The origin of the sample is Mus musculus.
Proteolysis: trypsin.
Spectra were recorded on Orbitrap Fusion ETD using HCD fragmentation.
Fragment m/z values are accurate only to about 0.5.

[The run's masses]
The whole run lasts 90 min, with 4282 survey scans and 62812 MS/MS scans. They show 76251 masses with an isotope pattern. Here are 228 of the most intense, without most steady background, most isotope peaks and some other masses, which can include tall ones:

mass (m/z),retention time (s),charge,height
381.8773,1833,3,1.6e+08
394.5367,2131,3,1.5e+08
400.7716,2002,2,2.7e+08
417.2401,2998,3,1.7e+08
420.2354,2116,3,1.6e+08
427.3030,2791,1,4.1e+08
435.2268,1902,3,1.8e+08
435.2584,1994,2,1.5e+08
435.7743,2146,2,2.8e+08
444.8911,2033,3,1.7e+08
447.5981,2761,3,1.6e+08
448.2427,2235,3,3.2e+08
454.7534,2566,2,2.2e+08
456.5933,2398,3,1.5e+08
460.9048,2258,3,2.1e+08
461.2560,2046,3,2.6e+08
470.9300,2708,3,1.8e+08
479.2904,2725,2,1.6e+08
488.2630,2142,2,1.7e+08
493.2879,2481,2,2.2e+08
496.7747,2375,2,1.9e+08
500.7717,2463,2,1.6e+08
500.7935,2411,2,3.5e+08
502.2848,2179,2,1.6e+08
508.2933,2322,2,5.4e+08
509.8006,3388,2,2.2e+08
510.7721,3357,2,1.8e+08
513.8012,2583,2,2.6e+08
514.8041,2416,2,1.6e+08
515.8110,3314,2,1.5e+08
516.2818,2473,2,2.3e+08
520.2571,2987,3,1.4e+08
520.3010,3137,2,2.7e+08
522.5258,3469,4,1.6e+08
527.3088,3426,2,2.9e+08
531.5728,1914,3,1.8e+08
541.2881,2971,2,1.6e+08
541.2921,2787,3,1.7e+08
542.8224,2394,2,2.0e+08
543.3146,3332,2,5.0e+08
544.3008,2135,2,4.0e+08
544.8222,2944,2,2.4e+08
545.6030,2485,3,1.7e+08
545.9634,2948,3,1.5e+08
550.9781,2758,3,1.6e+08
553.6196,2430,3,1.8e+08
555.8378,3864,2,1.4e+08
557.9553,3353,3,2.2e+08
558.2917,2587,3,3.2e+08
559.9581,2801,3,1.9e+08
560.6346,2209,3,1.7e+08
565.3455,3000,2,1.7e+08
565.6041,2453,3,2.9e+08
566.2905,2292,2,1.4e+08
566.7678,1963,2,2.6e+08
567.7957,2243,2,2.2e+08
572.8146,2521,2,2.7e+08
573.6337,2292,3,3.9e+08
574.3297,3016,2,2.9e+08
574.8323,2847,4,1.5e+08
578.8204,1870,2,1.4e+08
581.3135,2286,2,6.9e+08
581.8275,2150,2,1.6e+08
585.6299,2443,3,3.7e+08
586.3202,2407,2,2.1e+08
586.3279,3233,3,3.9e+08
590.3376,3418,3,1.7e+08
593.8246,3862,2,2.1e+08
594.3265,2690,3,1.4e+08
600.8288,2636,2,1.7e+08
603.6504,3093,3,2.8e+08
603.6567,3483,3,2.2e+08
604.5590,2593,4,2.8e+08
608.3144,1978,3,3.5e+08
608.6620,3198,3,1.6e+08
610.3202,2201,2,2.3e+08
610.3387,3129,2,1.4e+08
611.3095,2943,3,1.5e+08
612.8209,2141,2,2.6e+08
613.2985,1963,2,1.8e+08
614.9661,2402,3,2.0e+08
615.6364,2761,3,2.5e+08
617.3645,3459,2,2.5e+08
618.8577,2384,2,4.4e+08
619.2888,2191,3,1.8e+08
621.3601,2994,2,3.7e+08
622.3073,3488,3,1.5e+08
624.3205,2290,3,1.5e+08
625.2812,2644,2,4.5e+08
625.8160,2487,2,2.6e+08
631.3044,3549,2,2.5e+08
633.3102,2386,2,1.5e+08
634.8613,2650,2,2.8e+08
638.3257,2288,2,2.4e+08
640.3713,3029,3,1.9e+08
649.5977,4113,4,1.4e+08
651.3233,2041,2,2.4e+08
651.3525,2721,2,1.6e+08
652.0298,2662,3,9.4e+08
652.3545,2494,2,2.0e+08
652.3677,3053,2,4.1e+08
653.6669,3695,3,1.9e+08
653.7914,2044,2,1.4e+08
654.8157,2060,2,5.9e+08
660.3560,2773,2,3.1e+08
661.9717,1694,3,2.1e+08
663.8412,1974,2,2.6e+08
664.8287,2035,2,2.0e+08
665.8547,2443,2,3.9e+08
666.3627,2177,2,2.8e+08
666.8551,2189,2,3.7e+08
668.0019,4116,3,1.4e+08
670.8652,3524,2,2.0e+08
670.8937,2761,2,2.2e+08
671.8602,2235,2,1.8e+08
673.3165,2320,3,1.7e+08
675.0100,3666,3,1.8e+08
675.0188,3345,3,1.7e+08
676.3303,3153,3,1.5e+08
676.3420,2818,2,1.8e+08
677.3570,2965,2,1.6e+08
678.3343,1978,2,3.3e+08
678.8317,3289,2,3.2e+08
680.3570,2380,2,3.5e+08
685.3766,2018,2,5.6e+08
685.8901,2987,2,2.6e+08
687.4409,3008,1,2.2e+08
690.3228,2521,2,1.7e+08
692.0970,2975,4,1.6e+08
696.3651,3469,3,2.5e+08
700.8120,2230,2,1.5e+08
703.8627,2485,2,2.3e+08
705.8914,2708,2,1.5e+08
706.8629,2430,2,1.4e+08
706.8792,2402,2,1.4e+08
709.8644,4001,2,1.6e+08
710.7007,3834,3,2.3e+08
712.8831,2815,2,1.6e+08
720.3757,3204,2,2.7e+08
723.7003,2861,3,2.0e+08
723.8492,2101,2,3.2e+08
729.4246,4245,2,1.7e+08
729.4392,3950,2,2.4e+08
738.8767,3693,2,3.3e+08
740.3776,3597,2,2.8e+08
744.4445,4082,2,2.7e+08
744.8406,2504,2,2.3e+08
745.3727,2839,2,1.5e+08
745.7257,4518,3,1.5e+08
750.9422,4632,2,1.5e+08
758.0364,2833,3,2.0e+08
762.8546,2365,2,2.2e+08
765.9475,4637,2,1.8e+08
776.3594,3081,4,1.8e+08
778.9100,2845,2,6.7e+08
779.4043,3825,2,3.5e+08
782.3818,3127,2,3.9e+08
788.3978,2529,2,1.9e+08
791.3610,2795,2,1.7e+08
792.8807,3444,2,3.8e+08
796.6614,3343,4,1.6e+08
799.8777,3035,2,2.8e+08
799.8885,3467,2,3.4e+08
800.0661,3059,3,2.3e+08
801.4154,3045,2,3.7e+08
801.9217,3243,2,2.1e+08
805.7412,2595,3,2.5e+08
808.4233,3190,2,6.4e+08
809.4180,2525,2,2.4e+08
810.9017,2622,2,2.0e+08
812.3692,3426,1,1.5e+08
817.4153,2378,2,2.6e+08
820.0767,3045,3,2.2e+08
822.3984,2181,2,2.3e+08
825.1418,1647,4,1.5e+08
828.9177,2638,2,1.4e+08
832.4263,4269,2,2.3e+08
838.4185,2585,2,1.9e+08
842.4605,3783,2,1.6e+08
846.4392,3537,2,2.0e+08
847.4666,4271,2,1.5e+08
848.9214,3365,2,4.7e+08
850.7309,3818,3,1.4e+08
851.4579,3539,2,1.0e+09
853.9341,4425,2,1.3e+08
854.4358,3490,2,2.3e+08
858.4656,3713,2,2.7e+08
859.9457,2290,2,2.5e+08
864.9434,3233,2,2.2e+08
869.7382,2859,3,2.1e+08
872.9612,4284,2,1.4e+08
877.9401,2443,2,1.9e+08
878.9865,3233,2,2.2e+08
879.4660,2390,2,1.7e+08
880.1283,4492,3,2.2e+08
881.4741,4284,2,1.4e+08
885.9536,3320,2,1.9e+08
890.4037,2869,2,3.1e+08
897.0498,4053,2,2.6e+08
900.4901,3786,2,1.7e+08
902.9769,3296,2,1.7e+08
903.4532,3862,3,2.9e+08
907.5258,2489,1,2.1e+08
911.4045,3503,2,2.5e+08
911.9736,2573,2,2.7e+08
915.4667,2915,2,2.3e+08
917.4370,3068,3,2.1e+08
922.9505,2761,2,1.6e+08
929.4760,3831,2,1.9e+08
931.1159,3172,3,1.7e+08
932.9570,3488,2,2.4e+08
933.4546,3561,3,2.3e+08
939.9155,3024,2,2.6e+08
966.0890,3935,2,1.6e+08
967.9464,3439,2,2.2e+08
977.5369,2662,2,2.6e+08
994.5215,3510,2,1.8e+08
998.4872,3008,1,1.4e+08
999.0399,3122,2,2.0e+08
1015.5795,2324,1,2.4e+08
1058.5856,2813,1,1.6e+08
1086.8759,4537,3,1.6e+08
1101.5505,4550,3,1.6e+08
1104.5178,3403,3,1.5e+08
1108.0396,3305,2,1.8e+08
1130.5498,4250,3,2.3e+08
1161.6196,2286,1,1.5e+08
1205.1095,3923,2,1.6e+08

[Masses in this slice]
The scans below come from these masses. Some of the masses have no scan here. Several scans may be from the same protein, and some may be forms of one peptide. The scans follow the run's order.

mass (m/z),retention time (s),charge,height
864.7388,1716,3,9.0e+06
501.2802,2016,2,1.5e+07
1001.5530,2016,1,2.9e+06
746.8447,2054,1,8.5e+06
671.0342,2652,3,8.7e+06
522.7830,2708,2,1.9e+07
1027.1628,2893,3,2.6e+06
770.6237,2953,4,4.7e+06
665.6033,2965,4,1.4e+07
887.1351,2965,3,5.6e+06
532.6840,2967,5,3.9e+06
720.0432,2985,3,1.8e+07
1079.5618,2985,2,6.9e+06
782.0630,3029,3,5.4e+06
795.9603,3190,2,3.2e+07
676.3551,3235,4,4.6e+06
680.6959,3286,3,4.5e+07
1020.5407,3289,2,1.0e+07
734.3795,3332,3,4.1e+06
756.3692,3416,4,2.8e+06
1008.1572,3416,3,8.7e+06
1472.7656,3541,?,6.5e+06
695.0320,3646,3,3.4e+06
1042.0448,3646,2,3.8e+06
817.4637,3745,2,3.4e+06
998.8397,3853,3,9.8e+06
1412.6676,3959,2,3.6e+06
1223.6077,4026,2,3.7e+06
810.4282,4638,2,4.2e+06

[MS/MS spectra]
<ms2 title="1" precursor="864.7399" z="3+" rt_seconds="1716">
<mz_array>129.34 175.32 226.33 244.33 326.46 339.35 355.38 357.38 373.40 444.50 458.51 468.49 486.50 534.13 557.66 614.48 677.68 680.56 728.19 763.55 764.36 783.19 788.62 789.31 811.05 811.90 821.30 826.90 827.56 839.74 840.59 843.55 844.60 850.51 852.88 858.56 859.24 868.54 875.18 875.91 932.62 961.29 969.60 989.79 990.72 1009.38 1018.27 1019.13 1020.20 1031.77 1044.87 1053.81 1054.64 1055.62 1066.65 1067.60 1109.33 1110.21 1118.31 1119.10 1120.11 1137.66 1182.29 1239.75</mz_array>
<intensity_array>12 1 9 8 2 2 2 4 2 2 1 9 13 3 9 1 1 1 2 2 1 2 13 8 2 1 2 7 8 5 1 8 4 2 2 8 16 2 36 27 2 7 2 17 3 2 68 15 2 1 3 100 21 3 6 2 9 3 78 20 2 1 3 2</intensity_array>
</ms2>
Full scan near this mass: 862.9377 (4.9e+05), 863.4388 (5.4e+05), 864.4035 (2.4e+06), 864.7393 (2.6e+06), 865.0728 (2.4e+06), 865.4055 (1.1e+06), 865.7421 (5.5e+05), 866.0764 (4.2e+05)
Peak assignments:
868.54 → y8
1066.65 → y10
811.05 → y15++
839.74 → y16++
875.18 → y17++
961.29 → y19++
989.79 → y20++
1018.27 → y21++
1053.81 → y22++
1118.31 → y23++
1182.29 → y24++
788.62 → y24+++
826.90 → y25+++
244.33 → b4++
1109.33 → y23-H2O++ or y23-NH3++
1067.60 → y10 M+1
Peptide: (+43.01)-ADKEAGGGDAGPRETAPTSTYSSPAR
How sure: weak, 55%
Runners-up: ADK(+43.01)EAGGGDAGPRETAPTSTYSSPAR - very weak, 5%
From: Heat shock 70 kDa protein 12A (Hspa12a, Q8K0U4), if the peptide is right

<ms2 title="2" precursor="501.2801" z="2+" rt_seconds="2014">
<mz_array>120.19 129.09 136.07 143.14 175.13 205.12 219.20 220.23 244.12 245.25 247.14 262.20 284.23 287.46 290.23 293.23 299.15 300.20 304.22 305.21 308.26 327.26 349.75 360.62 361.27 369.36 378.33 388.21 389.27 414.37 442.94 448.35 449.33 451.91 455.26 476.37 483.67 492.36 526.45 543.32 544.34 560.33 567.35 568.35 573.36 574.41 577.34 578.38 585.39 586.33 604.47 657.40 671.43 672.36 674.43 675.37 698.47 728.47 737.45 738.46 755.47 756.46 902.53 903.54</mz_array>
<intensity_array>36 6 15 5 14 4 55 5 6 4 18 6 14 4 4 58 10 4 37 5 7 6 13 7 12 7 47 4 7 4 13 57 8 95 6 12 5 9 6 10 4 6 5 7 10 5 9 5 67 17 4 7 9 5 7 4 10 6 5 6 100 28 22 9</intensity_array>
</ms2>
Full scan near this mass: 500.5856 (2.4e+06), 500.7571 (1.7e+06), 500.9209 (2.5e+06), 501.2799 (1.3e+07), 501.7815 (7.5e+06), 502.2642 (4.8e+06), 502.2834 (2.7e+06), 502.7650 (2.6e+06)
Peak assignments:
175.13 → y1
262.20 → y2
361.27 → y3
448.35 → y4
585.39 → y5
293.23 → y5++
698.47 → y6
349.75 → y6++
755.47 → y7
378.33 → y7++
902.53 → y8
451.91 → y8++
247.14 → b2
304.22 → b3
244.12 → y2-H2O
567.35 → y5-H2O
568.35 → y5-NH3
284.23 → y5-H2O++
737.45 → y7-H2O
738.46 → y7-NH3
442.94 → y8-H2O++
219.20 → a2
389.27 → a4
492.36 → prec-H2O++
120.19 → Imm-F
449.33 → y4 M+1
586.33 → y5 M+1
756.46 → y7 M+1
903.54 → y8 M+1
Peptide: VFGLHSVSR
How sure: very strong, 99%
Runners-up: none
From: Dihydropyrimidinase-related protein 1 (Crmp1, P97427)

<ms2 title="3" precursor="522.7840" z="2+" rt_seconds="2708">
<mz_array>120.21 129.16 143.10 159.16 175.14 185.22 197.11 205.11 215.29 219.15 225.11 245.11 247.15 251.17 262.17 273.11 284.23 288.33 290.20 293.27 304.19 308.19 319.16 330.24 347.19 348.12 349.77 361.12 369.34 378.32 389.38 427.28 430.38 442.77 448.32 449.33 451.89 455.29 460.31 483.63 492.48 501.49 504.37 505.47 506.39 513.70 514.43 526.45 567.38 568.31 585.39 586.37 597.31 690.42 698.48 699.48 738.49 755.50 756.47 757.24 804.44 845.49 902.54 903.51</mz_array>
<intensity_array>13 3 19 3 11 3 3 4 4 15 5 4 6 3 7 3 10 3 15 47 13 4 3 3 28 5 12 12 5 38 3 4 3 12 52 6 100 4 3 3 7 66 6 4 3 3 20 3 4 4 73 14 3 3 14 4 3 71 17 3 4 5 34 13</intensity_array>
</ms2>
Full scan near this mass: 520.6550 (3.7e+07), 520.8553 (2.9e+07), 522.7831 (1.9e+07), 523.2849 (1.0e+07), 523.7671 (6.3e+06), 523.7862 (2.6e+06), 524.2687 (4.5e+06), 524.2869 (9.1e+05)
Compared with scan 2, this peptide measures about 43.01 Da heavier. Recurring here: scan 2's y5, y5++, y6, y6++, y7, y7++, y8 and y8++. Moved by the same mass: that scan's b2 to 290.20, b3 to 347.19.
Peak assignments:
175.14 → y1
361.12 → y3
448.32 → y4
585.39 → y5
293.27 → y5++
698.48 → y6
349.77 → y6++
755.50 → y7
378.32 → y7++
902.54 → y8
451.89 → y8++
143.10 → b1
290.20 → b2
347.19 → b3
460.31 → b4
597.31 → b5
245.11 → y2-NH3
430.38 → y4-H2O
567.38 → y5-H2O
568.31 → y5-NH3
284.23 → y5-H2O++
738.49 → y7-NH3
442.77 → y8-H2O++
319.16 → a3
120.21 → Imm-F
449.33 → y4 M+1
586.37 → y5 M+1
699.48 → y6 M+1
756.47 → y7 M+1
903.51 → y8 M+1
Peptide: (+43.01)-VFGLHSVSR
How sure: strong, 85%
Runners-up: none
From: Dihydropyrimidinase-related protein 1 (Crmp1, P97427)

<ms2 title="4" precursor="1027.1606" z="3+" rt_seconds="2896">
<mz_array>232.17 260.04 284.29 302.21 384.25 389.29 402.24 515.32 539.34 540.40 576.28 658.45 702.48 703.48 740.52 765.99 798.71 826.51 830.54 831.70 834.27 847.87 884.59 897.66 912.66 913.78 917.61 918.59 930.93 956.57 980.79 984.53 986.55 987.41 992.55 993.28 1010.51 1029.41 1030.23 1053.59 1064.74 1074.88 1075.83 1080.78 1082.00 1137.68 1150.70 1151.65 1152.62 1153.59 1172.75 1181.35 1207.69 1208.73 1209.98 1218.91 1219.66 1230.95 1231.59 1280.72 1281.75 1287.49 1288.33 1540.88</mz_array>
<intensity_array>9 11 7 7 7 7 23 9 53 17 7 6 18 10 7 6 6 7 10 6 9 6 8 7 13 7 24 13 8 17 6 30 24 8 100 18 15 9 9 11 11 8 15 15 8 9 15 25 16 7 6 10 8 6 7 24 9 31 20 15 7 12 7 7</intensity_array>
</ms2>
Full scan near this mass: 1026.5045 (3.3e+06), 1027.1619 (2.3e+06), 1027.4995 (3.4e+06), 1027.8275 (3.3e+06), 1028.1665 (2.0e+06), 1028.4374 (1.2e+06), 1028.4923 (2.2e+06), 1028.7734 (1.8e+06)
Peak assignments:
232.17 → y2
539.34 → y5
702.48 → y6
830.54 → y7
917.61 → y8
1064.74 → y9
1151.65 → y10
576.28 → y10++
1280.72 → y11
884.59 → y15++
260.04 → b3
402.24 → b5
515.32 → b6
1540.88 → b15
384.25 → b5-H2O
992.55 → y27-H2O+++ or y27-NH3+++
540.40 → y5 M+1
703.48 → y6 M+1
831.70 → y7 M+1
918.59 → y8 M+1
1152.62 → y10 M+1
1281.75 → y11 M+1
Peptide: SGDAAIVEM(+57.02)VPGKPMC(+57.02)VESFSQYPPLGR
How sure: weak, 50%
Runners-up: SGDAAIVE(+57.02)MVPGKPMC(+57.02)VESFSQYPPLGR - very weak, 10%; SGDAAIVEMVPGKPM(+57.02)C(+57.02)VESFSQYPPLGR - very weak, 10%
From: Elongation factor 1-alpha 2 (Eef1a2, P62631), if the peptide is right

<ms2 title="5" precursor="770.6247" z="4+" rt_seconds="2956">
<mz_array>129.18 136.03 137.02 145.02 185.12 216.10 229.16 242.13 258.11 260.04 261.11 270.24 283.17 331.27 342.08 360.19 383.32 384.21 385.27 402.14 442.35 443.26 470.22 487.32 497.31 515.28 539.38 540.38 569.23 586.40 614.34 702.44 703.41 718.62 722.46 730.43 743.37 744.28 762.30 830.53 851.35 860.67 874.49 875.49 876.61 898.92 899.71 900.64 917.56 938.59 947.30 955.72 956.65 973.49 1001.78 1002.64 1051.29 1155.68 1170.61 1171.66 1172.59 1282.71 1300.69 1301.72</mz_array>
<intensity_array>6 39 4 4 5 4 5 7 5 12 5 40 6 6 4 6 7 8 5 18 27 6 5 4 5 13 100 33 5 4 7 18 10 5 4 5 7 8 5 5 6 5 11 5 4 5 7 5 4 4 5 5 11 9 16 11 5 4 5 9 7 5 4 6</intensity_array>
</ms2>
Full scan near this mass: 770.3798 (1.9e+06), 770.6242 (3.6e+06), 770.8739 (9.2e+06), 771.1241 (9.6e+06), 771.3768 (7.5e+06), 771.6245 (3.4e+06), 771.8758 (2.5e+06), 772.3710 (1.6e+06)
Peak assignments:
442.35 → y4
539.38 → y5
270.24 → y5++
702.44 → y6
830.53 → y7
917.56 → y8
145.02 → b2
260.04 → b3
331.27 → b4
402.14 → b5
515.28 → b6
614.34 → b7
743.37 → b8
874.49 → b9
973.49 → b10
242.13 → b3-H2O
384.21 → b5-H2O
497.31 → b6-H2O
586.40 → a7
136.03 → Imm-Y
443.26 → y4 M+1
540.38 → y5 M+1
703.41 → y6 M+1
875.49 → b9 M+1
Peptide: SGDAAIVEMVPGKPM(+57.02)C(+57.02)VESFSQYPPLGR
How sure: weak, 45%
Runners-up: SGDAAIVEMVPGKPMC(+57.02)VE(+57.02)SFSQYPPLGR - very weak, 20%
From: Elongation factor 1-alpha 2 (Eef1a2, P62631), if the peptide is right

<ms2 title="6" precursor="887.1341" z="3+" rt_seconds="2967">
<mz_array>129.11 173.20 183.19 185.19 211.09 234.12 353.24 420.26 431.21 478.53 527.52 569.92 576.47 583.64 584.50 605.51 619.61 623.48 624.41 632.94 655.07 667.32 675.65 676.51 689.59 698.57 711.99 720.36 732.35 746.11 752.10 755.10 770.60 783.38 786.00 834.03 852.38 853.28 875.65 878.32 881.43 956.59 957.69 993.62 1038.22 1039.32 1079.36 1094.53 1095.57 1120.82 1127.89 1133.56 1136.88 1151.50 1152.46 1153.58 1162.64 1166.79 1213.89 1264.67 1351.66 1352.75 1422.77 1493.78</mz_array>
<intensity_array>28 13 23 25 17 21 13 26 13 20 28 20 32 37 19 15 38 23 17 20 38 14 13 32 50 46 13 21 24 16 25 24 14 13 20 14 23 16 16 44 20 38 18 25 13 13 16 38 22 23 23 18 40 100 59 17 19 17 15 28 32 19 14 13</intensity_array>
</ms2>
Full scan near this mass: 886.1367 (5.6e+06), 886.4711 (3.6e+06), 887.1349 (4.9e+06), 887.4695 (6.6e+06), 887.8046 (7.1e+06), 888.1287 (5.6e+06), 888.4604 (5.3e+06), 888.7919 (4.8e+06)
Peak assignments:
234.12 → y2
420.26 → y3
720.36 → y5
878.32 → y7
993.62 → y8
1094.53 → y9
1151.50 → y10
576.47 → y10++
1264.67 → y11
632.94 → y11++
1351.66 → y12
676.51 → y12++
1422.77 → y13
711.99 → y13++
1493.78 → y14
852.38 → y16++
623.48 → b6
770.60 → b7
956.59 → b9
527.52 → b10++
1166.79 → b11
619.61 → b12++
655.07 → b13++
698.57 → b14++
755.10 → b15++
834.03 → b17++
1120.82 → b22++
1213.89 → b23++
1133.56 → y10-H2O
667.32 → y12-H2O++
605.51 → b6-H2O
689.59 → b14-H2O++
746.11 → b15-H2O++
129.11 → y1-H2O or b2++
881.43 → prec-H2O+++
957.69 → b9 M+1
1095.57 → y9 M+1
1152.46 → y10 M+1
1352.75 → y12 M+1
Peptide: KKGPLVFGEPIAASLGTDGTHYWSK
How sure: very strong, 99%
Runners-up: none
From: Dihydropyrimidinase-related protein 1 (Crmp1, P97427)

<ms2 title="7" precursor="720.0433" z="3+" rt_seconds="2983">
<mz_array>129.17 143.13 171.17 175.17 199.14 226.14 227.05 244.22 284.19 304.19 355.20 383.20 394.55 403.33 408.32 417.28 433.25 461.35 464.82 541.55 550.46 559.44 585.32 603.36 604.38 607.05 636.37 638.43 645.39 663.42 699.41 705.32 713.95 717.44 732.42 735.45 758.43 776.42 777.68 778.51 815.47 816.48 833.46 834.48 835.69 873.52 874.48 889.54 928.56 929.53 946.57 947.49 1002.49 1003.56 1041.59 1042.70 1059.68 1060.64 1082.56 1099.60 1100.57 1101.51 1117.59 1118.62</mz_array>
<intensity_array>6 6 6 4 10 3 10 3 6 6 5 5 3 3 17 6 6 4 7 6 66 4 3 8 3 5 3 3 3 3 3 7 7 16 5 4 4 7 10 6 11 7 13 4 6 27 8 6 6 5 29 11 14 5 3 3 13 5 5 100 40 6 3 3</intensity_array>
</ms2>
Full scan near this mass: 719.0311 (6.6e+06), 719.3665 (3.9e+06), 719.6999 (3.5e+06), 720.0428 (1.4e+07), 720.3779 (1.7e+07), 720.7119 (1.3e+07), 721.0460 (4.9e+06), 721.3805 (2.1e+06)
Peak assignments:
175.17 → y1
304.19 → y2
433.25 → y3
603.36 → y5
717.44 → y6
873.52 → y8
1002.49 → y9
1099.60 → y10
550.46 → y10++
607.05 → y11++
713.95 → y13++
171.17 → b2
732.42 → b7
833.46 → b8
417.28 → b8++
946.57 → b9
1059.68 → b10
699.41 → y6-H2O
1082.56 → y10-NH3
815.47 → b8-H2O
1041.59 → b10-H2O
143.13 → a2
604.38 → y5 M+1
834.48 → b8 M+1
874.48 → y8 M+1
947.49 → b9 M+1
1003.56 → y9 M+1
1060.64 → b10 M+1
1100.57 → y10 M+1
Peptide: AVGKDNFTLIPEGVNGIEER
How sure: very strong, 99%
Runners-up: none
From: Dihydropyrimidinase-related protein 1 (Crmp1, P97427) (or a close relative)

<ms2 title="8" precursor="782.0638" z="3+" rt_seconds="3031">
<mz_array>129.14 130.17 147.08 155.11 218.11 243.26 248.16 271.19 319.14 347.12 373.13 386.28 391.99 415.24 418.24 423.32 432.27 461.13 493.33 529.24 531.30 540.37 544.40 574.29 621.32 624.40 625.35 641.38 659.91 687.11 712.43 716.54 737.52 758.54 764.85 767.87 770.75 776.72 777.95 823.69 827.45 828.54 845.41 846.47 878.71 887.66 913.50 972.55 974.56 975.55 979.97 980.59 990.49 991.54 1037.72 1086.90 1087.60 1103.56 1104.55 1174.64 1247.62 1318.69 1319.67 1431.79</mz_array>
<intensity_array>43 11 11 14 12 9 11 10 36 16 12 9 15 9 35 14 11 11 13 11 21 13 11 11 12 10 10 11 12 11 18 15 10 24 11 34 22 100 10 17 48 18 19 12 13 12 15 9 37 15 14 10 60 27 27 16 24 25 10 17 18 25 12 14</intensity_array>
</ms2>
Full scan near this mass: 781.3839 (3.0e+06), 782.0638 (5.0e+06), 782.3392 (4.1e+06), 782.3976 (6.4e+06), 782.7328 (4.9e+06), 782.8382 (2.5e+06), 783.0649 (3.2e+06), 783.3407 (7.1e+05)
Peak assignments:
147.08 → y1
218.11 → y2
493.33 → y4
621.32 → y5
758.54 → y6
845.41 → y7
423.32 → y7++
974.56 → y8
1087.60 → y9
544.40 → y9++
1247.62 → y10
624.40 → y10++
1318.69 → y11
659.91 → y11++
1431.79 → y12
716.54 → y12++
823.69 → y14++
887.66 → y15++
979.97 → y17++
1037.72 → y18++
271.19 → b2
386.28 → b3
913.50 → b8
129.14 → y1-H2O
827.45 → y7-H2O
540.37 → b10-H2O++
243.26 → a2
415.24 → a4
828.54 → y7-H2O M+1
846.47 → y7 M+1
975.55 → y8 M+1
1319.67 → y11 M+1
Peptide: K(+43.01)VDGQQTIIAC(+57.02)IESHQFQAK
How sure: weak, 45%
Runners-up: (+43.01)-KVDGQQTIIAC(+57.02)IESHQFQAK - weak, 40%
From: F-actin-capping protein subunit alpha-2 (Capza2, P47754)

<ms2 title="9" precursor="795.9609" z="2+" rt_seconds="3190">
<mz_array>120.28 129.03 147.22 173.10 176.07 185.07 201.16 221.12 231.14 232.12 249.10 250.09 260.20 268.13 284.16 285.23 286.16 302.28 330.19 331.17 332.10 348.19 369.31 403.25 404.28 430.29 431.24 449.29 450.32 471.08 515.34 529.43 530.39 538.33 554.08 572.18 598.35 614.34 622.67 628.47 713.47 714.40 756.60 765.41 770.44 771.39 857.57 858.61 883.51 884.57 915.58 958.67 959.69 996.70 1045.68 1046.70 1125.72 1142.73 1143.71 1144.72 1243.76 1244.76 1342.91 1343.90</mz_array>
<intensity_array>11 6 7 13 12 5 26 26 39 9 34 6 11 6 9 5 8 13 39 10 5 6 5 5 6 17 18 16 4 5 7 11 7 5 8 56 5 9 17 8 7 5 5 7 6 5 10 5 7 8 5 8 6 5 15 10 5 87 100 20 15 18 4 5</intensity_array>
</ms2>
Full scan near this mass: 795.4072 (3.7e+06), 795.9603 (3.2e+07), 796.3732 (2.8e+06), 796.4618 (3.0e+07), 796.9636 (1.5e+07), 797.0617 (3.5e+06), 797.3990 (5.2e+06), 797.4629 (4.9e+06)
Peak assignments:
147.22 → y1
260.20 → y2
430.29 → y4
529.43 → y5
628.47 → y6
756.60 → y7
857.57 → y8
958.67 → y9
1045.68 → y10
1142.73 → y11
572.18 → y11++
1243.76 → y12
622.67 → y12++
1342.91 → y13
249.10 → b2
348.19 → b3
449.29 → b4
129.03 → y1-H2O
1125.72 → y11-NH3
713.47 → y14-H2O++
231.14 → b2-H2O
330.19 → b3-H2O
431.24 → b4-H2O
1143.71 → b11-H2O
221.12 → a2
450.32 → b4 M+1
858.61 → y8 M+1
959.69 → y9 M+1
1046.70 → y10 M+1
1144.72 → b11-H2O M+1
Peptide: FTVTPSTTQVVGILK
How sure: very strong, 99%
Runners-up: none
From: F-actin-capping protein subunit alpha-2 (Capza2, P47754)

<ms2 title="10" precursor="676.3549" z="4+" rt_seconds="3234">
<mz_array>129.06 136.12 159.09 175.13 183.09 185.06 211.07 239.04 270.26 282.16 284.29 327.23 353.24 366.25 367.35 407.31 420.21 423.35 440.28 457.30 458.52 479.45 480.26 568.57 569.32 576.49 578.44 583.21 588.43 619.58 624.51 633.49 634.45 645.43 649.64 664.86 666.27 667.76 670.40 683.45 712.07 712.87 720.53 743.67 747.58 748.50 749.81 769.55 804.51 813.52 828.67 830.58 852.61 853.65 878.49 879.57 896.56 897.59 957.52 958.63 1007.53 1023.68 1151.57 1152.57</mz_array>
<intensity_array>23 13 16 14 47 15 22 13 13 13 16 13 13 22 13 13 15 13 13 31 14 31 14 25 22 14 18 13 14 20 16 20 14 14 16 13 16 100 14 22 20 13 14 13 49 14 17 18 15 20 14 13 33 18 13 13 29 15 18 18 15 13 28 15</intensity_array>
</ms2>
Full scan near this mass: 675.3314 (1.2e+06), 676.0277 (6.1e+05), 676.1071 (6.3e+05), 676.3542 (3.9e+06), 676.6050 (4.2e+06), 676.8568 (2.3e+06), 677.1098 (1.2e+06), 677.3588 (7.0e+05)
Peak assignments:
420.21 → y3
583.21 → y4
878.49 → y7
1151.57 → y10
576.49 → y10++
712.07 → y13++
747.58 → y14++
852.61 → y16++
284.29 → b5++
666.27 → b6
813.52 → b7
407.31 → b7++
129.06 → y1-H2O
282.16 → b2-H2O
136.12 → Imm-Y
159.09 → Imm-W
1152.57 → y10 M+1
Peptide: (+43.01)-KKGPLVFGEPIAASLGTDGTHYWSK
How sure: weak, 45%
Runners-up: KK(+43.01)GPLVFGEPIAASLGTDGTHYWSK - very weak, 25%; K(+43.01)KGPLVFGEPIAASLGTDGTHYWSK - very weak, 20%
From: Dihydropyrimidinase-related protein 1 (Crmp1, P97427)

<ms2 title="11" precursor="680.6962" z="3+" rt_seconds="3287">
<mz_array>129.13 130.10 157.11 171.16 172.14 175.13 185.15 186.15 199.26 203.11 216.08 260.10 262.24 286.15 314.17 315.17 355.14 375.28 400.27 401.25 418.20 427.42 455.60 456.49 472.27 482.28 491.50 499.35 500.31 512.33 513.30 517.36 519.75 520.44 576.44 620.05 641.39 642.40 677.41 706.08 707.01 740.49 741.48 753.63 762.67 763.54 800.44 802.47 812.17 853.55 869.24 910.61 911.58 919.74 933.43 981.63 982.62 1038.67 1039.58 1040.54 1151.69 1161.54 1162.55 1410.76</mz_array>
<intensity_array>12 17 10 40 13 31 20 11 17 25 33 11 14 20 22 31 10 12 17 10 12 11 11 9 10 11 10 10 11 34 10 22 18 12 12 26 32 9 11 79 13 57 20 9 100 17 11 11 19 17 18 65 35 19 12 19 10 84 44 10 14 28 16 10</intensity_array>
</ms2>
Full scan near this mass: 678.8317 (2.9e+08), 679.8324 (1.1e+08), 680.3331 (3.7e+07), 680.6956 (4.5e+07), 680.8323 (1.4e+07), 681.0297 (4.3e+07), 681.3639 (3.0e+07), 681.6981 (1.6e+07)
Peak assignments:
175.13 → y1
262.24 → y2
375.28 → y3
512.33 → y4
641.39 → y5
740.49 → y6
853.55 → y7
427.42 → y7++
910.61 → y8
981.63 → y9
491.50 → y9++
1038.67 → y10
519.75 → y10++
1151.69 → y11
576.44 → y11++
620.05 → y12++
677.41 → y13++
1410.76 → y14
706.08 → y14++
762.67 → y15++
812.17 → y16++
869.24 → y17++
919.74 → y18++
203.11 → b2
418.20 → b4
517.36 → b5
802.47 → b8
933.43 → b19++
157.11 → y1-H2O
753.63 → y15-H2O++
185.15 → b2-H2O
286.15 → b3-H2O
400.27 → b4-H2O
499.35 → b5-H2O
500.31 → b5-NH3
513.30 → y4 M+1
642.40 → y5 M+1
741.48 → y6 M+1
911.58 → y8 M+1
982.62 → y9 M+1
1039.58 → y10 M+1
Peptide: TTTNVLGDSLGAGIVEHLSR
How sure: very strong, 99%
Runners-up: none
From: Excitatory amino acid transporter 1 (Slc1a3, P56564)

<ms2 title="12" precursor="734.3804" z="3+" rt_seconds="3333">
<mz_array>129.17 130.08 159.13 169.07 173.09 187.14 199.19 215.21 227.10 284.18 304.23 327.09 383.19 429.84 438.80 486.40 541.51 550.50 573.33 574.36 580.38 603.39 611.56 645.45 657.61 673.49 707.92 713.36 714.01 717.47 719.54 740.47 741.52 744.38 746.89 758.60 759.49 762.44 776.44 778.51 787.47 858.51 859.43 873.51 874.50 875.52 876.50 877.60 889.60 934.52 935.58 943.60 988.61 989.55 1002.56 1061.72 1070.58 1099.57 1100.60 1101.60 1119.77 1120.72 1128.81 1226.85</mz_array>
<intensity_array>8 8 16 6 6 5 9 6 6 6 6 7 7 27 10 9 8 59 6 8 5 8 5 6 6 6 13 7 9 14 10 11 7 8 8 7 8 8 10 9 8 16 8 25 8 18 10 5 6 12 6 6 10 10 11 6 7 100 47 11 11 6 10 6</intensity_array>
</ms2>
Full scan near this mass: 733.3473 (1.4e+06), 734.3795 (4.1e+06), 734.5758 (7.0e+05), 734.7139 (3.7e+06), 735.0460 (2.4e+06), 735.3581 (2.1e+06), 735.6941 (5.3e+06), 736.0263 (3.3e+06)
Against scan 7, the neutral mass is about 43.01 Da heavier. The peaks in common include that scan's y2, y5, y6, y8, y9, y10, y10++ and y13++. Shifted by that mass, divided by the ion's charge: scan 7's b8++ to 438.80.
Peak assignments:
304.23 → y2
603.39 → y5
717.47 → y6
873.51 → y8
1002.56 → y9
1099.57 → y10
550.50 → y10++
714.01 → y13++
787.47 → y14++
438.80 → b8++
541.51 → y10-H2O++
778.51 → y14-H2O++
858.51 → b8-H2O
486.40 → a5 or b9-H2O++
874.50 → y8 M+1
1100.60 → y10 M+1
Peptide: (+43.01)-AVGKDNFTLIPEGVNGIEER
How sure: moderate, 75%
Runners-up: AVGK(+43.01)DNFTLIPEGVNGIEER - very weak, 5%
From: Dihydropyrimidinase-related protein 1 (Crmp1, P97427) (or a close relative), if the peptide is right

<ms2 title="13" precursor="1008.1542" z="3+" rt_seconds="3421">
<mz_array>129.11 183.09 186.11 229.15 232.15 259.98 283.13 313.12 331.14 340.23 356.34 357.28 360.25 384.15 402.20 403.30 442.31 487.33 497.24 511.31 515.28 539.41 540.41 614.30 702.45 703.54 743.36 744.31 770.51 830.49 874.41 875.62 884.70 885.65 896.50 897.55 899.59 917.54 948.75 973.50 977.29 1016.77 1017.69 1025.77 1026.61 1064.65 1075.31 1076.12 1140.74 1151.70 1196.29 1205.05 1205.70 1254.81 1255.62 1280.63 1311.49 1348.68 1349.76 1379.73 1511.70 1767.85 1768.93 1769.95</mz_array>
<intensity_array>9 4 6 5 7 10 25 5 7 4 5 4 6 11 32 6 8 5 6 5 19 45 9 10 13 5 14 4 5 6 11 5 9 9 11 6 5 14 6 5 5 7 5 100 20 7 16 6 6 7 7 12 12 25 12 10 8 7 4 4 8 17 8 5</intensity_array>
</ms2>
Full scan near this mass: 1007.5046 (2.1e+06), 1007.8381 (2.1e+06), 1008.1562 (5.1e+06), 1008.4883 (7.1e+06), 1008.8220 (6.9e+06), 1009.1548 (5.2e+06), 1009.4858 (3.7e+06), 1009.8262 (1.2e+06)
Peak assignments:
442.31 → y4
539.41 → y5
702.45 → y6
830.49 → y7
917.54 → y8
1064.65 → y9
1151.70 → y10
1280.63 → y11
1379.73 → y12
770.51 → y13++
1767.85 → y15
884.70 → y15++
948.75 → y16++
977.29 → y17++
1025.77 → y18++
1075.31 → y19++
1140.74 → y20++
1205.05 → y21++
1254.81 → y22++
259.98 → b3
331.14 → b4
402.20 → b5
515.28 → b6
614.30 → b7
743.36 → b8
874.41 → b9
973.50 → b10
899.59 → y8-H2O
313.12 → b4-H2O
384.15 → b5-H2O
497.24 → b6-H2O
403.30 → b5 M+1
540.41 → y5 M+1
703.54 → y6 M+1
744.31 → b8 M+1
1768.93 → y15 M+1
Peptide: SGDAAIVEMVPGKPMC(+57.02)VESFSQYPPLGR
How sure: very strong, 99%
Runners-up: none
From: Elongation factor 1-alpha 2 (Eef1a2, P62631)

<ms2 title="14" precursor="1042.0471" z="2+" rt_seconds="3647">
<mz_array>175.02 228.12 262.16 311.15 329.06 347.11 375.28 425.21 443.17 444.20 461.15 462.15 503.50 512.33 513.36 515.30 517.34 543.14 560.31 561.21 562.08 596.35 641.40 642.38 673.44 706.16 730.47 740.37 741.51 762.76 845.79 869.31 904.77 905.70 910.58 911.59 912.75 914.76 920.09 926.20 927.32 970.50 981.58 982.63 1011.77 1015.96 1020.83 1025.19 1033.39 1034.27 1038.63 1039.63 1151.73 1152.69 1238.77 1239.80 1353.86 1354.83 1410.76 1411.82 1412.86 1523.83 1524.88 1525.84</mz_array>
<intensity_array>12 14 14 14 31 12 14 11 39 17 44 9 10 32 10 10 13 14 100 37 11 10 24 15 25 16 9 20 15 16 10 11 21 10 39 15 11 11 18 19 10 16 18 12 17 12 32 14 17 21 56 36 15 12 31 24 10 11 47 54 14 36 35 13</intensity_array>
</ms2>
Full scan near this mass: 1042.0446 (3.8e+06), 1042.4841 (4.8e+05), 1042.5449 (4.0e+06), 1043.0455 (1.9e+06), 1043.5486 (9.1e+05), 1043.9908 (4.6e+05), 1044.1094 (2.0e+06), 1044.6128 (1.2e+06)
Relative to scan 11, this peptide measures about 43.01 Da heavier. Shared peaks include scan 11's y5, y6, y8, y9, y10, y11, y14 and y14++. Shifted by that mass: scan 11's b4 to 461.15, b5 to 560.31.
Peak assignments:
175.02 → y1
262.16 → y2
375.28 → y3
512.33 → y4
641.40 → y5
740.37 → y6
910.58 → y8
981.58 → y9
1038.63 → y10
1151.73 → y11
1238.77 → y12
1353.86 → y13
1410.76 → y14
706.16 → y14++
1523.83 → y15
347.11 → b3
461.15 → b4
560.31 → b5
673.44 → b6
730.47 → b7
228.12 → b2-H2O
443.17 → b4-H2O
1033.39 → prec-H2O++
462.15 → b4 M+1
513.36 → y4 M+1
561.21 → b5 M+1
911.59 → y8 M+1
982.63 → y9 M+1
1039.63 → y10 M+1
1152.69 → y11 M+1
1239.80 → y12 M+1
1524.88 → y15 M+1
Peptide: (+43.01)-TTTNVLGDSLGAGIVEHLSR
How sure: strong, 90%
Runners-up: none
From: Excitatory amino acid transporter 1 (Slc1a3, P56564)

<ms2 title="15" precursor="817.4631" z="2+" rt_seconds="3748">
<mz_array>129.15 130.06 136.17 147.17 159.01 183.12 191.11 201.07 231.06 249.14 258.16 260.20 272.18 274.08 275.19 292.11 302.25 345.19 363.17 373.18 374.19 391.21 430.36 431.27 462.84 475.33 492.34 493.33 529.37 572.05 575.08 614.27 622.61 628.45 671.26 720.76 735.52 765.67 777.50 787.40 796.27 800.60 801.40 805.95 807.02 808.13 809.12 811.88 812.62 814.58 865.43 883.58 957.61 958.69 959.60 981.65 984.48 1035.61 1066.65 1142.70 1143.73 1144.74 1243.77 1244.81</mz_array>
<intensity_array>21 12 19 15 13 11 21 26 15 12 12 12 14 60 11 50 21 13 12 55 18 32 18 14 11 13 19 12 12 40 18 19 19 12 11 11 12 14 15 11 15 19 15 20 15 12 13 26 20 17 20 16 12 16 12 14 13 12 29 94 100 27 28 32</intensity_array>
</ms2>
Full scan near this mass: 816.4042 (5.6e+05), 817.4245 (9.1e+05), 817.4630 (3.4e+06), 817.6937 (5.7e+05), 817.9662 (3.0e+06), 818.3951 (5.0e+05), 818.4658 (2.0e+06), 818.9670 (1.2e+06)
Against scan 9, this peptide measures about 43.00 Da heavier. The peaks in common include that scan's y4, y5, y6, y9, y11, y11++, y12 and y12++. Moved by the same mass: scan 9's b2 to 292.11, b3 to 391.21, b4 to 492.34.
Peak assignments:
147.17 → y1
260.20 → y2
430.36 → y4
529.37 → y5
628.45 → y6
958.69 → y9
1142.70 → y11
572.05 → y11++
1243.77 → y12
622.61 → y12++
191.11 → b1
292.11 → b2
391.21 → b3
492.34 → b4
777.50 → b7
129.15 → y1-H2O
274.08 → b2-H2O
363.17 → a3
373.18 → b3-H2O or y3
959.60 → y9 M+1
Peptide: (+43.01)-FTVTPSTTQVVGILK
How sure: strong, 90%
Runners-up: none
From: F-actin-capping protein subunit alpha-2 (Capza2, P47754)

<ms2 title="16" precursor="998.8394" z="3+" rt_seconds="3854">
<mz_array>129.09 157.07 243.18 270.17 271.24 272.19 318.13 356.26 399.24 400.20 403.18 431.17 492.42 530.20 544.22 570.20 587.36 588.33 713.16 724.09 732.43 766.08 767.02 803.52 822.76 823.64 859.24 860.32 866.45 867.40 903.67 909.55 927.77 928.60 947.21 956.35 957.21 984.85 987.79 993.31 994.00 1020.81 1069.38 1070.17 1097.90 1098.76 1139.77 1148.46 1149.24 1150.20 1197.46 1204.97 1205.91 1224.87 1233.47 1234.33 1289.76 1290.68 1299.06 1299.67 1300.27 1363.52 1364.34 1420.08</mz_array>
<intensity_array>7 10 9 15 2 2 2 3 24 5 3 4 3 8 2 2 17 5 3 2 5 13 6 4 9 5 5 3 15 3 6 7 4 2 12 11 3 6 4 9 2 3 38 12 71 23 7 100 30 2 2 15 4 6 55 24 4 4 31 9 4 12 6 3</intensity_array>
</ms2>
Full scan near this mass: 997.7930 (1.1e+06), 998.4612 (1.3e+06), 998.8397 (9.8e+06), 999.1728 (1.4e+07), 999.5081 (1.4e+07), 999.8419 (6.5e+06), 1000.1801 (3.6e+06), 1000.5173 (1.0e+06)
Peak assignments:
492.42 → y4
956.35 → y17++
1069.38 → y19++
1097.90 → y20++
1148.46 → y21++
1204.97 → y22++
1233.47 → y23++
1299.06 → y24++
866.45 → y24+++
1363.52 → y25++
157.07 → b1
270.17 → b2
399.24 → b3
530.20 → b4
587.36 → b5
403.18 → y3-H2O
129.09 → a1
947.21 → y17-H2O++ or y26+++
400.20 → b3 M+1
588.33 → b5 M+1
Peptide: (+43.01)-ILEMGITGPEGHALSRPEELEAEAVFR
How sure: strong, 85%
Runners-up: none
From: Dihydropyrimidinase-related protein 1 (Crmp1, P97427)

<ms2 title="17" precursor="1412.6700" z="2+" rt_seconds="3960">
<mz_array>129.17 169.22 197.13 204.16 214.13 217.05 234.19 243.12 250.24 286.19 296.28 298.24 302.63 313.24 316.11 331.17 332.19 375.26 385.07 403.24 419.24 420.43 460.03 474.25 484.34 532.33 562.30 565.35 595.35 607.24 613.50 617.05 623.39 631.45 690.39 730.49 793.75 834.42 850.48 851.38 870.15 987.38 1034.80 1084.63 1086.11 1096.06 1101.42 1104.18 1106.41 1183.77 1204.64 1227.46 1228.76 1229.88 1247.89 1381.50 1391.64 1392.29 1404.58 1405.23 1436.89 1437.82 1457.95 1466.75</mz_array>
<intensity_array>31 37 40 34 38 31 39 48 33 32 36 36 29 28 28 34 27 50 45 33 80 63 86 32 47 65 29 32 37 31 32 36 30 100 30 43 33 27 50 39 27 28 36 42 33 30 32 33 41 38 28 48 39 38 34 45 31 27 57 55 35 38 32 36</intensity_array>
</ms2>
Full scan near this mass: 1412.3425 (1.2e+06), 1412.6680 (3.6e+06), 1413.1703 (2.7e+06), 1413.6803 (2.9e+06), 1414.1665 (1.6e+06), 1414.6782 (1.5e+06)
Peak assignments:
419.24 → y4
532.33 → y5
631.45 → y6
730.49 → y7
1084.63 → y11
1381.50 → y13
1247.89 → y22++
331.17 → b3
460.03 → b4
623.39 → b5
850.48 → b7
129.17 → y1-H2O
1204.64 → y12-NH3
214.13 → b2-H2O
313.24 → b3-H2O
204.16 → y2 or a2
Peptide: (+43.01)-STVEYNIFEGMEC(+57.02)HGSPLVVISQGK
How sure: strong, 85%
Runners-up: none
From: Dihydropyrimidinase-related protein 1 (Crmp1, P97427)

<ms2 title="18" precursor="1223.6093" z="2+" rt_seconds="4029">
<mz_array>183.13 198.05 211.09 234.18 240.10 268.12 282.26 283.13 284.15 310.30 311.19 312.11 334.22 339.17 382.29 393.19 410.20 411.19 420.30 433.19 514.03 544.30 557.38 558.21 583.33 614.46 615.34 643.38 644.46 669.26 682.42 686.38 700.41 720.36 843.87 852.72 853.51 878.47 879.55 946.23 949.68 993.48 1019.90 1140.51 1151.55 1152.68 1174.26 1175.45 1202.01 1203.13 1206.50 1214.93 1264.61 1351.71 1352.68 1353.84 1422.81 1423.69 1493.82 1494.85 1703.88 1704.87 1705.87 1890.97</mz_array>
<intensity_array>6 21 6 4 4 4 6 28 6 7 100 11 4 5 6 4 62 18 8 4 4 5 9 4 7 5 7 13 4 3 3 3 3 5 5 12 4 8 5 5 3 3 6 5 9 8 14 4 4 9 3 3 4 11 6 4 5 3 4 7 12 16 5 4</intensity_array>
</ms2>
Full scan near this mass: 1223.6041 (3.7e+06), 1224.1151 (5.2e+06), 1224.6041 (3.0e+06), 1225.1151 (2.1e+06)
Against scan 6, the neutral mass is about 213.18 Da lighter. Shared peaks include scan 6's y7, y8, y10, y11, y12, y13, y14 and y16++. Moved by the same mass: scan 6's b6 to 410.20 (b4 here), b7 to 557.38 (b5 here).
Peak assignments:
234.18 → y2
420.30 → y3
583.33 → y4
720.36 → y5
878.47 → y7
993.48 → y8
1151.55 → y10
1264.61 → y11
1351.71 → y12
1422.81 → y13
1493.82 → y14
1703.88 → y16
852.72 → y16++
198.05 → b2
311.19 → b3
410.20 → b4
557.38 → b5
614.46 → b6
283.13 → a3
382.29 → a4
411.19 → b4 M+1
558.21 → b5 M+1
879.55 → y7 M+1
1152.68 → y10 M+1
1423.69 → y13 M+1
1704.87 → y16 M+1
Peptide: (+43.01)-GPLVFGEPIAASLGTDGTHYWSK
How sure: strong, 90%
Runners-up: none
From: Dihydropyrimidinase-related protein 1 (Crmp1, P97427)

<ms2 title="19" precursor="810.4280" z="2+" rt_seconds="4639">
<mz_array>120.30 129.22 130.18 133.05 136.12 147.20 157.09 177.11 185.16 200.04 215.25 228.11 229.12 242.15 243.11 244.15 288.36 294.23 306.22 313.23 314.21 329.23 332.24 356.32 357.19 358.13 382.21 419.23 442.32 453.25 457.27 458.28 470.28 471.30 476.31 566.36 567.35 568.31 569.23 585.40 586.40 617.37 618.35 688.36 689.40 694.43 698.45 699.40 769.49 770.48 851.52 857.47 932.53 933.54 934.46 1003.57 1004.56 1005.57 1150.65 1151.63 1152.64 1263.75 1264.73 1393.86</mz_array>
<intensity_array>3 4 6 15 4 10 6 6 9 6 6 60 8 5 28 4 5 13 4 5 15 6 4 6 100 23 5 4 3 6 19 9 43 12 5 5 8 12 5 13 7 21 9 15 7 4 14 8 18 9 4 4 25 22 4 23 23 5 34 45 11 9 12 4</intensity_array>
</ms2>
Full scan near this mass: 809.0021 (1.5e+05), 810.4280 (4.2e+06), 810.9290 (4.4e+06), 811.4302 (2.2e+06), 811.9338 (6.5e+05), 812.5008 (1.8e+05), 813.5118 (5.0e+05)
Peak assignments:
147.20 → y1
294.23 → y2
457.27 → y3
585.40 → y4
698.45 → y5
769.49 → y6
932.53 → y7
1003.57 → y8
1150.65 → y9
1263.75 → y10
228.11 → b2
357.19 → b3
470.28 → b4
617.37 → b5
688.36 → b6
851.52 → b7
129.22 → y1-H2O
130.18 → y1-NH3
567.35 → y4-H2O
568.31 → y4-NH3
453.25 → b4-NH3
200.04 → a2
329.23 → a3
442.32 → a4
136.12 → Imm-Y
358.13 → b3 M+1
471.30 → b4 M+1
569.23 → y4-NH3 M+1
618.35 → b5 M+1
689.40 → b6 M+1
770.48 → y6 M+1
Peptide: (+43.01)-ALEIFAYALQYFK
How sure: strong, 90%
Runners-up: none
From: Heat shock 70 kDa protein 12A (Hspa12a, Q8K0U4)

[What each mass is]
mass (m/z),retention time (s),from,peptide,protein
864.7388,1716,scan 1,(+43.01)-ADKEAGGGDAGPRETAPTSTYSSPAR (uncertain),"Hspa12a, if the peptide is right"
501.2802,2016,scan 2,VFGLHSVSR,Crmp1
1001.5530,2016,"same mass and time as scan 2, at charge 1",VFGLHSVSR,Crmp1
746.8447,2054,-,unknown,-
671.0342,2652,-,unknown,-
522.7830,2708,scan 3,(+43.01)-VFGLHSVSR,Crmp1
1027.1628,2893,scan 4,SGDAAIVEM(+57.02)VPGKPMC(+57.02)VESFSQYPPLGR (uncertain),"Eef1a2, if the peptide is right"
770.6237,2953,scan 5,SGDAAIVEMVPGKPM(+57.02)C(+57.02)VESFSQYPPLGR (only a guess),"Eef1a2, if the peptide is right"
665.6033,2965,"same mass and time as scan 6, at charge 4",KKGPLVFGEPIAASLGTDGTHYWSK,Crmp1
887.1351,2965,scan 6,KKGPLVFGEPIAASLGTDGTHYWSK,Crmp1
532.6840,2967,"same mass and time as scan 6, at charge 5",KKGPLVFGEPIAASLGTDGTHYWSK,Crmp1
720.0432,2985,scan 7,AVGKDNFTLIPEGVNGIEER,Crmp1 (or a close relative)
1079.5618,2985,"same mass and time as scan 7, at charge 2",AVGKDNFTLIPEGVNGIEER,Crmp1 (or a close relative)
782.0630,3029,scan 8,K(+43.01)VDGQQTIIAC(+57.02)IESHQFQAK (site uncertain),Capza2
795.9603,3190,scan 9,FTVTPSTTQVVGILK,Capza2
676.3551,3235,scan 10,(+43.01)-KKGPLVFGEPIAASLGTDGTHYWSK (site uncertain),Crmp1
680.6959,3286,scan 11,TTTNVLGDSLGAGIVEHLSR,Slc1a3
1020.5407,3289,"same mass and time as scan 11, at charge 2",TTTNVLGDSLGAGIVEHLSR,Slc1a3
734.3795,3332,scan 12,(+43.01)-AVGKDNFTLIPEGVNGIEER (uncertain),"Crmp1 (or a close relative), if the peptide is right"
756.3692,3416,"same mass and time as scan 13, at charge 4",SGDAAIVEMVPGKPMC(+57.02)VESFSQYPPLGR,Eef1a2
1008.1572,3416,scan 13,SGDAAIVEMVPGKPMC(+57.02)VESFSQYPPLGR,Eef1a2
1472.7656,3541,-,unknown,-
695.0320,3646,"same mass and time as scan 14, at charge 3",(+43.01)-TTTNVLGDSLGAGIVEHLSR,Slc1a3
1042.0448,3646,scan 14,(+43.01)-TTTNVLGDSLGAGIVEHLSR,Slc1a3
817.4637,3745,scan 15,(+43.01)-FTVTPSTTQVVGILK,Capza2
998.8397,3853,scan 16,(+43.01)-ILEMGITGPEGHALSRPEELEAEAVFR,Crmp1
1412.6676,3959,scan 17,(+43.01)-STVEYNIFEGMEC(+57.02)HGSPLVVISQGK,Crmp1
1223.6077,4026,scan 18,(+43.01)-GPLVFGEPIAASLGTDGTHYWSK,Crmp1
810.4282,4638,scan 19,(+43.01)-ALEIFAYALQYFK,Hspa12a

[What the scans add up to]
- Scans 2, 3, 6, 7, 10, 16, 17 and 18: 6 peptides of Dihydropyrimidinase-related protein 1 (Crmp1, P97427). These scans cover residues 212-238, 269-293, 342-361, 427-451 and 488-496 of its 572 residues. 1 of the peptides could also come from a close relative. Scan 12 may belong here too.
- Scans 8, 9 and 15: 2 peptides of F-actin-capping protein subunit alpha-2 (Capza2, P47754). These scans cover residues 147-166 and 179-193 of its 286 residues.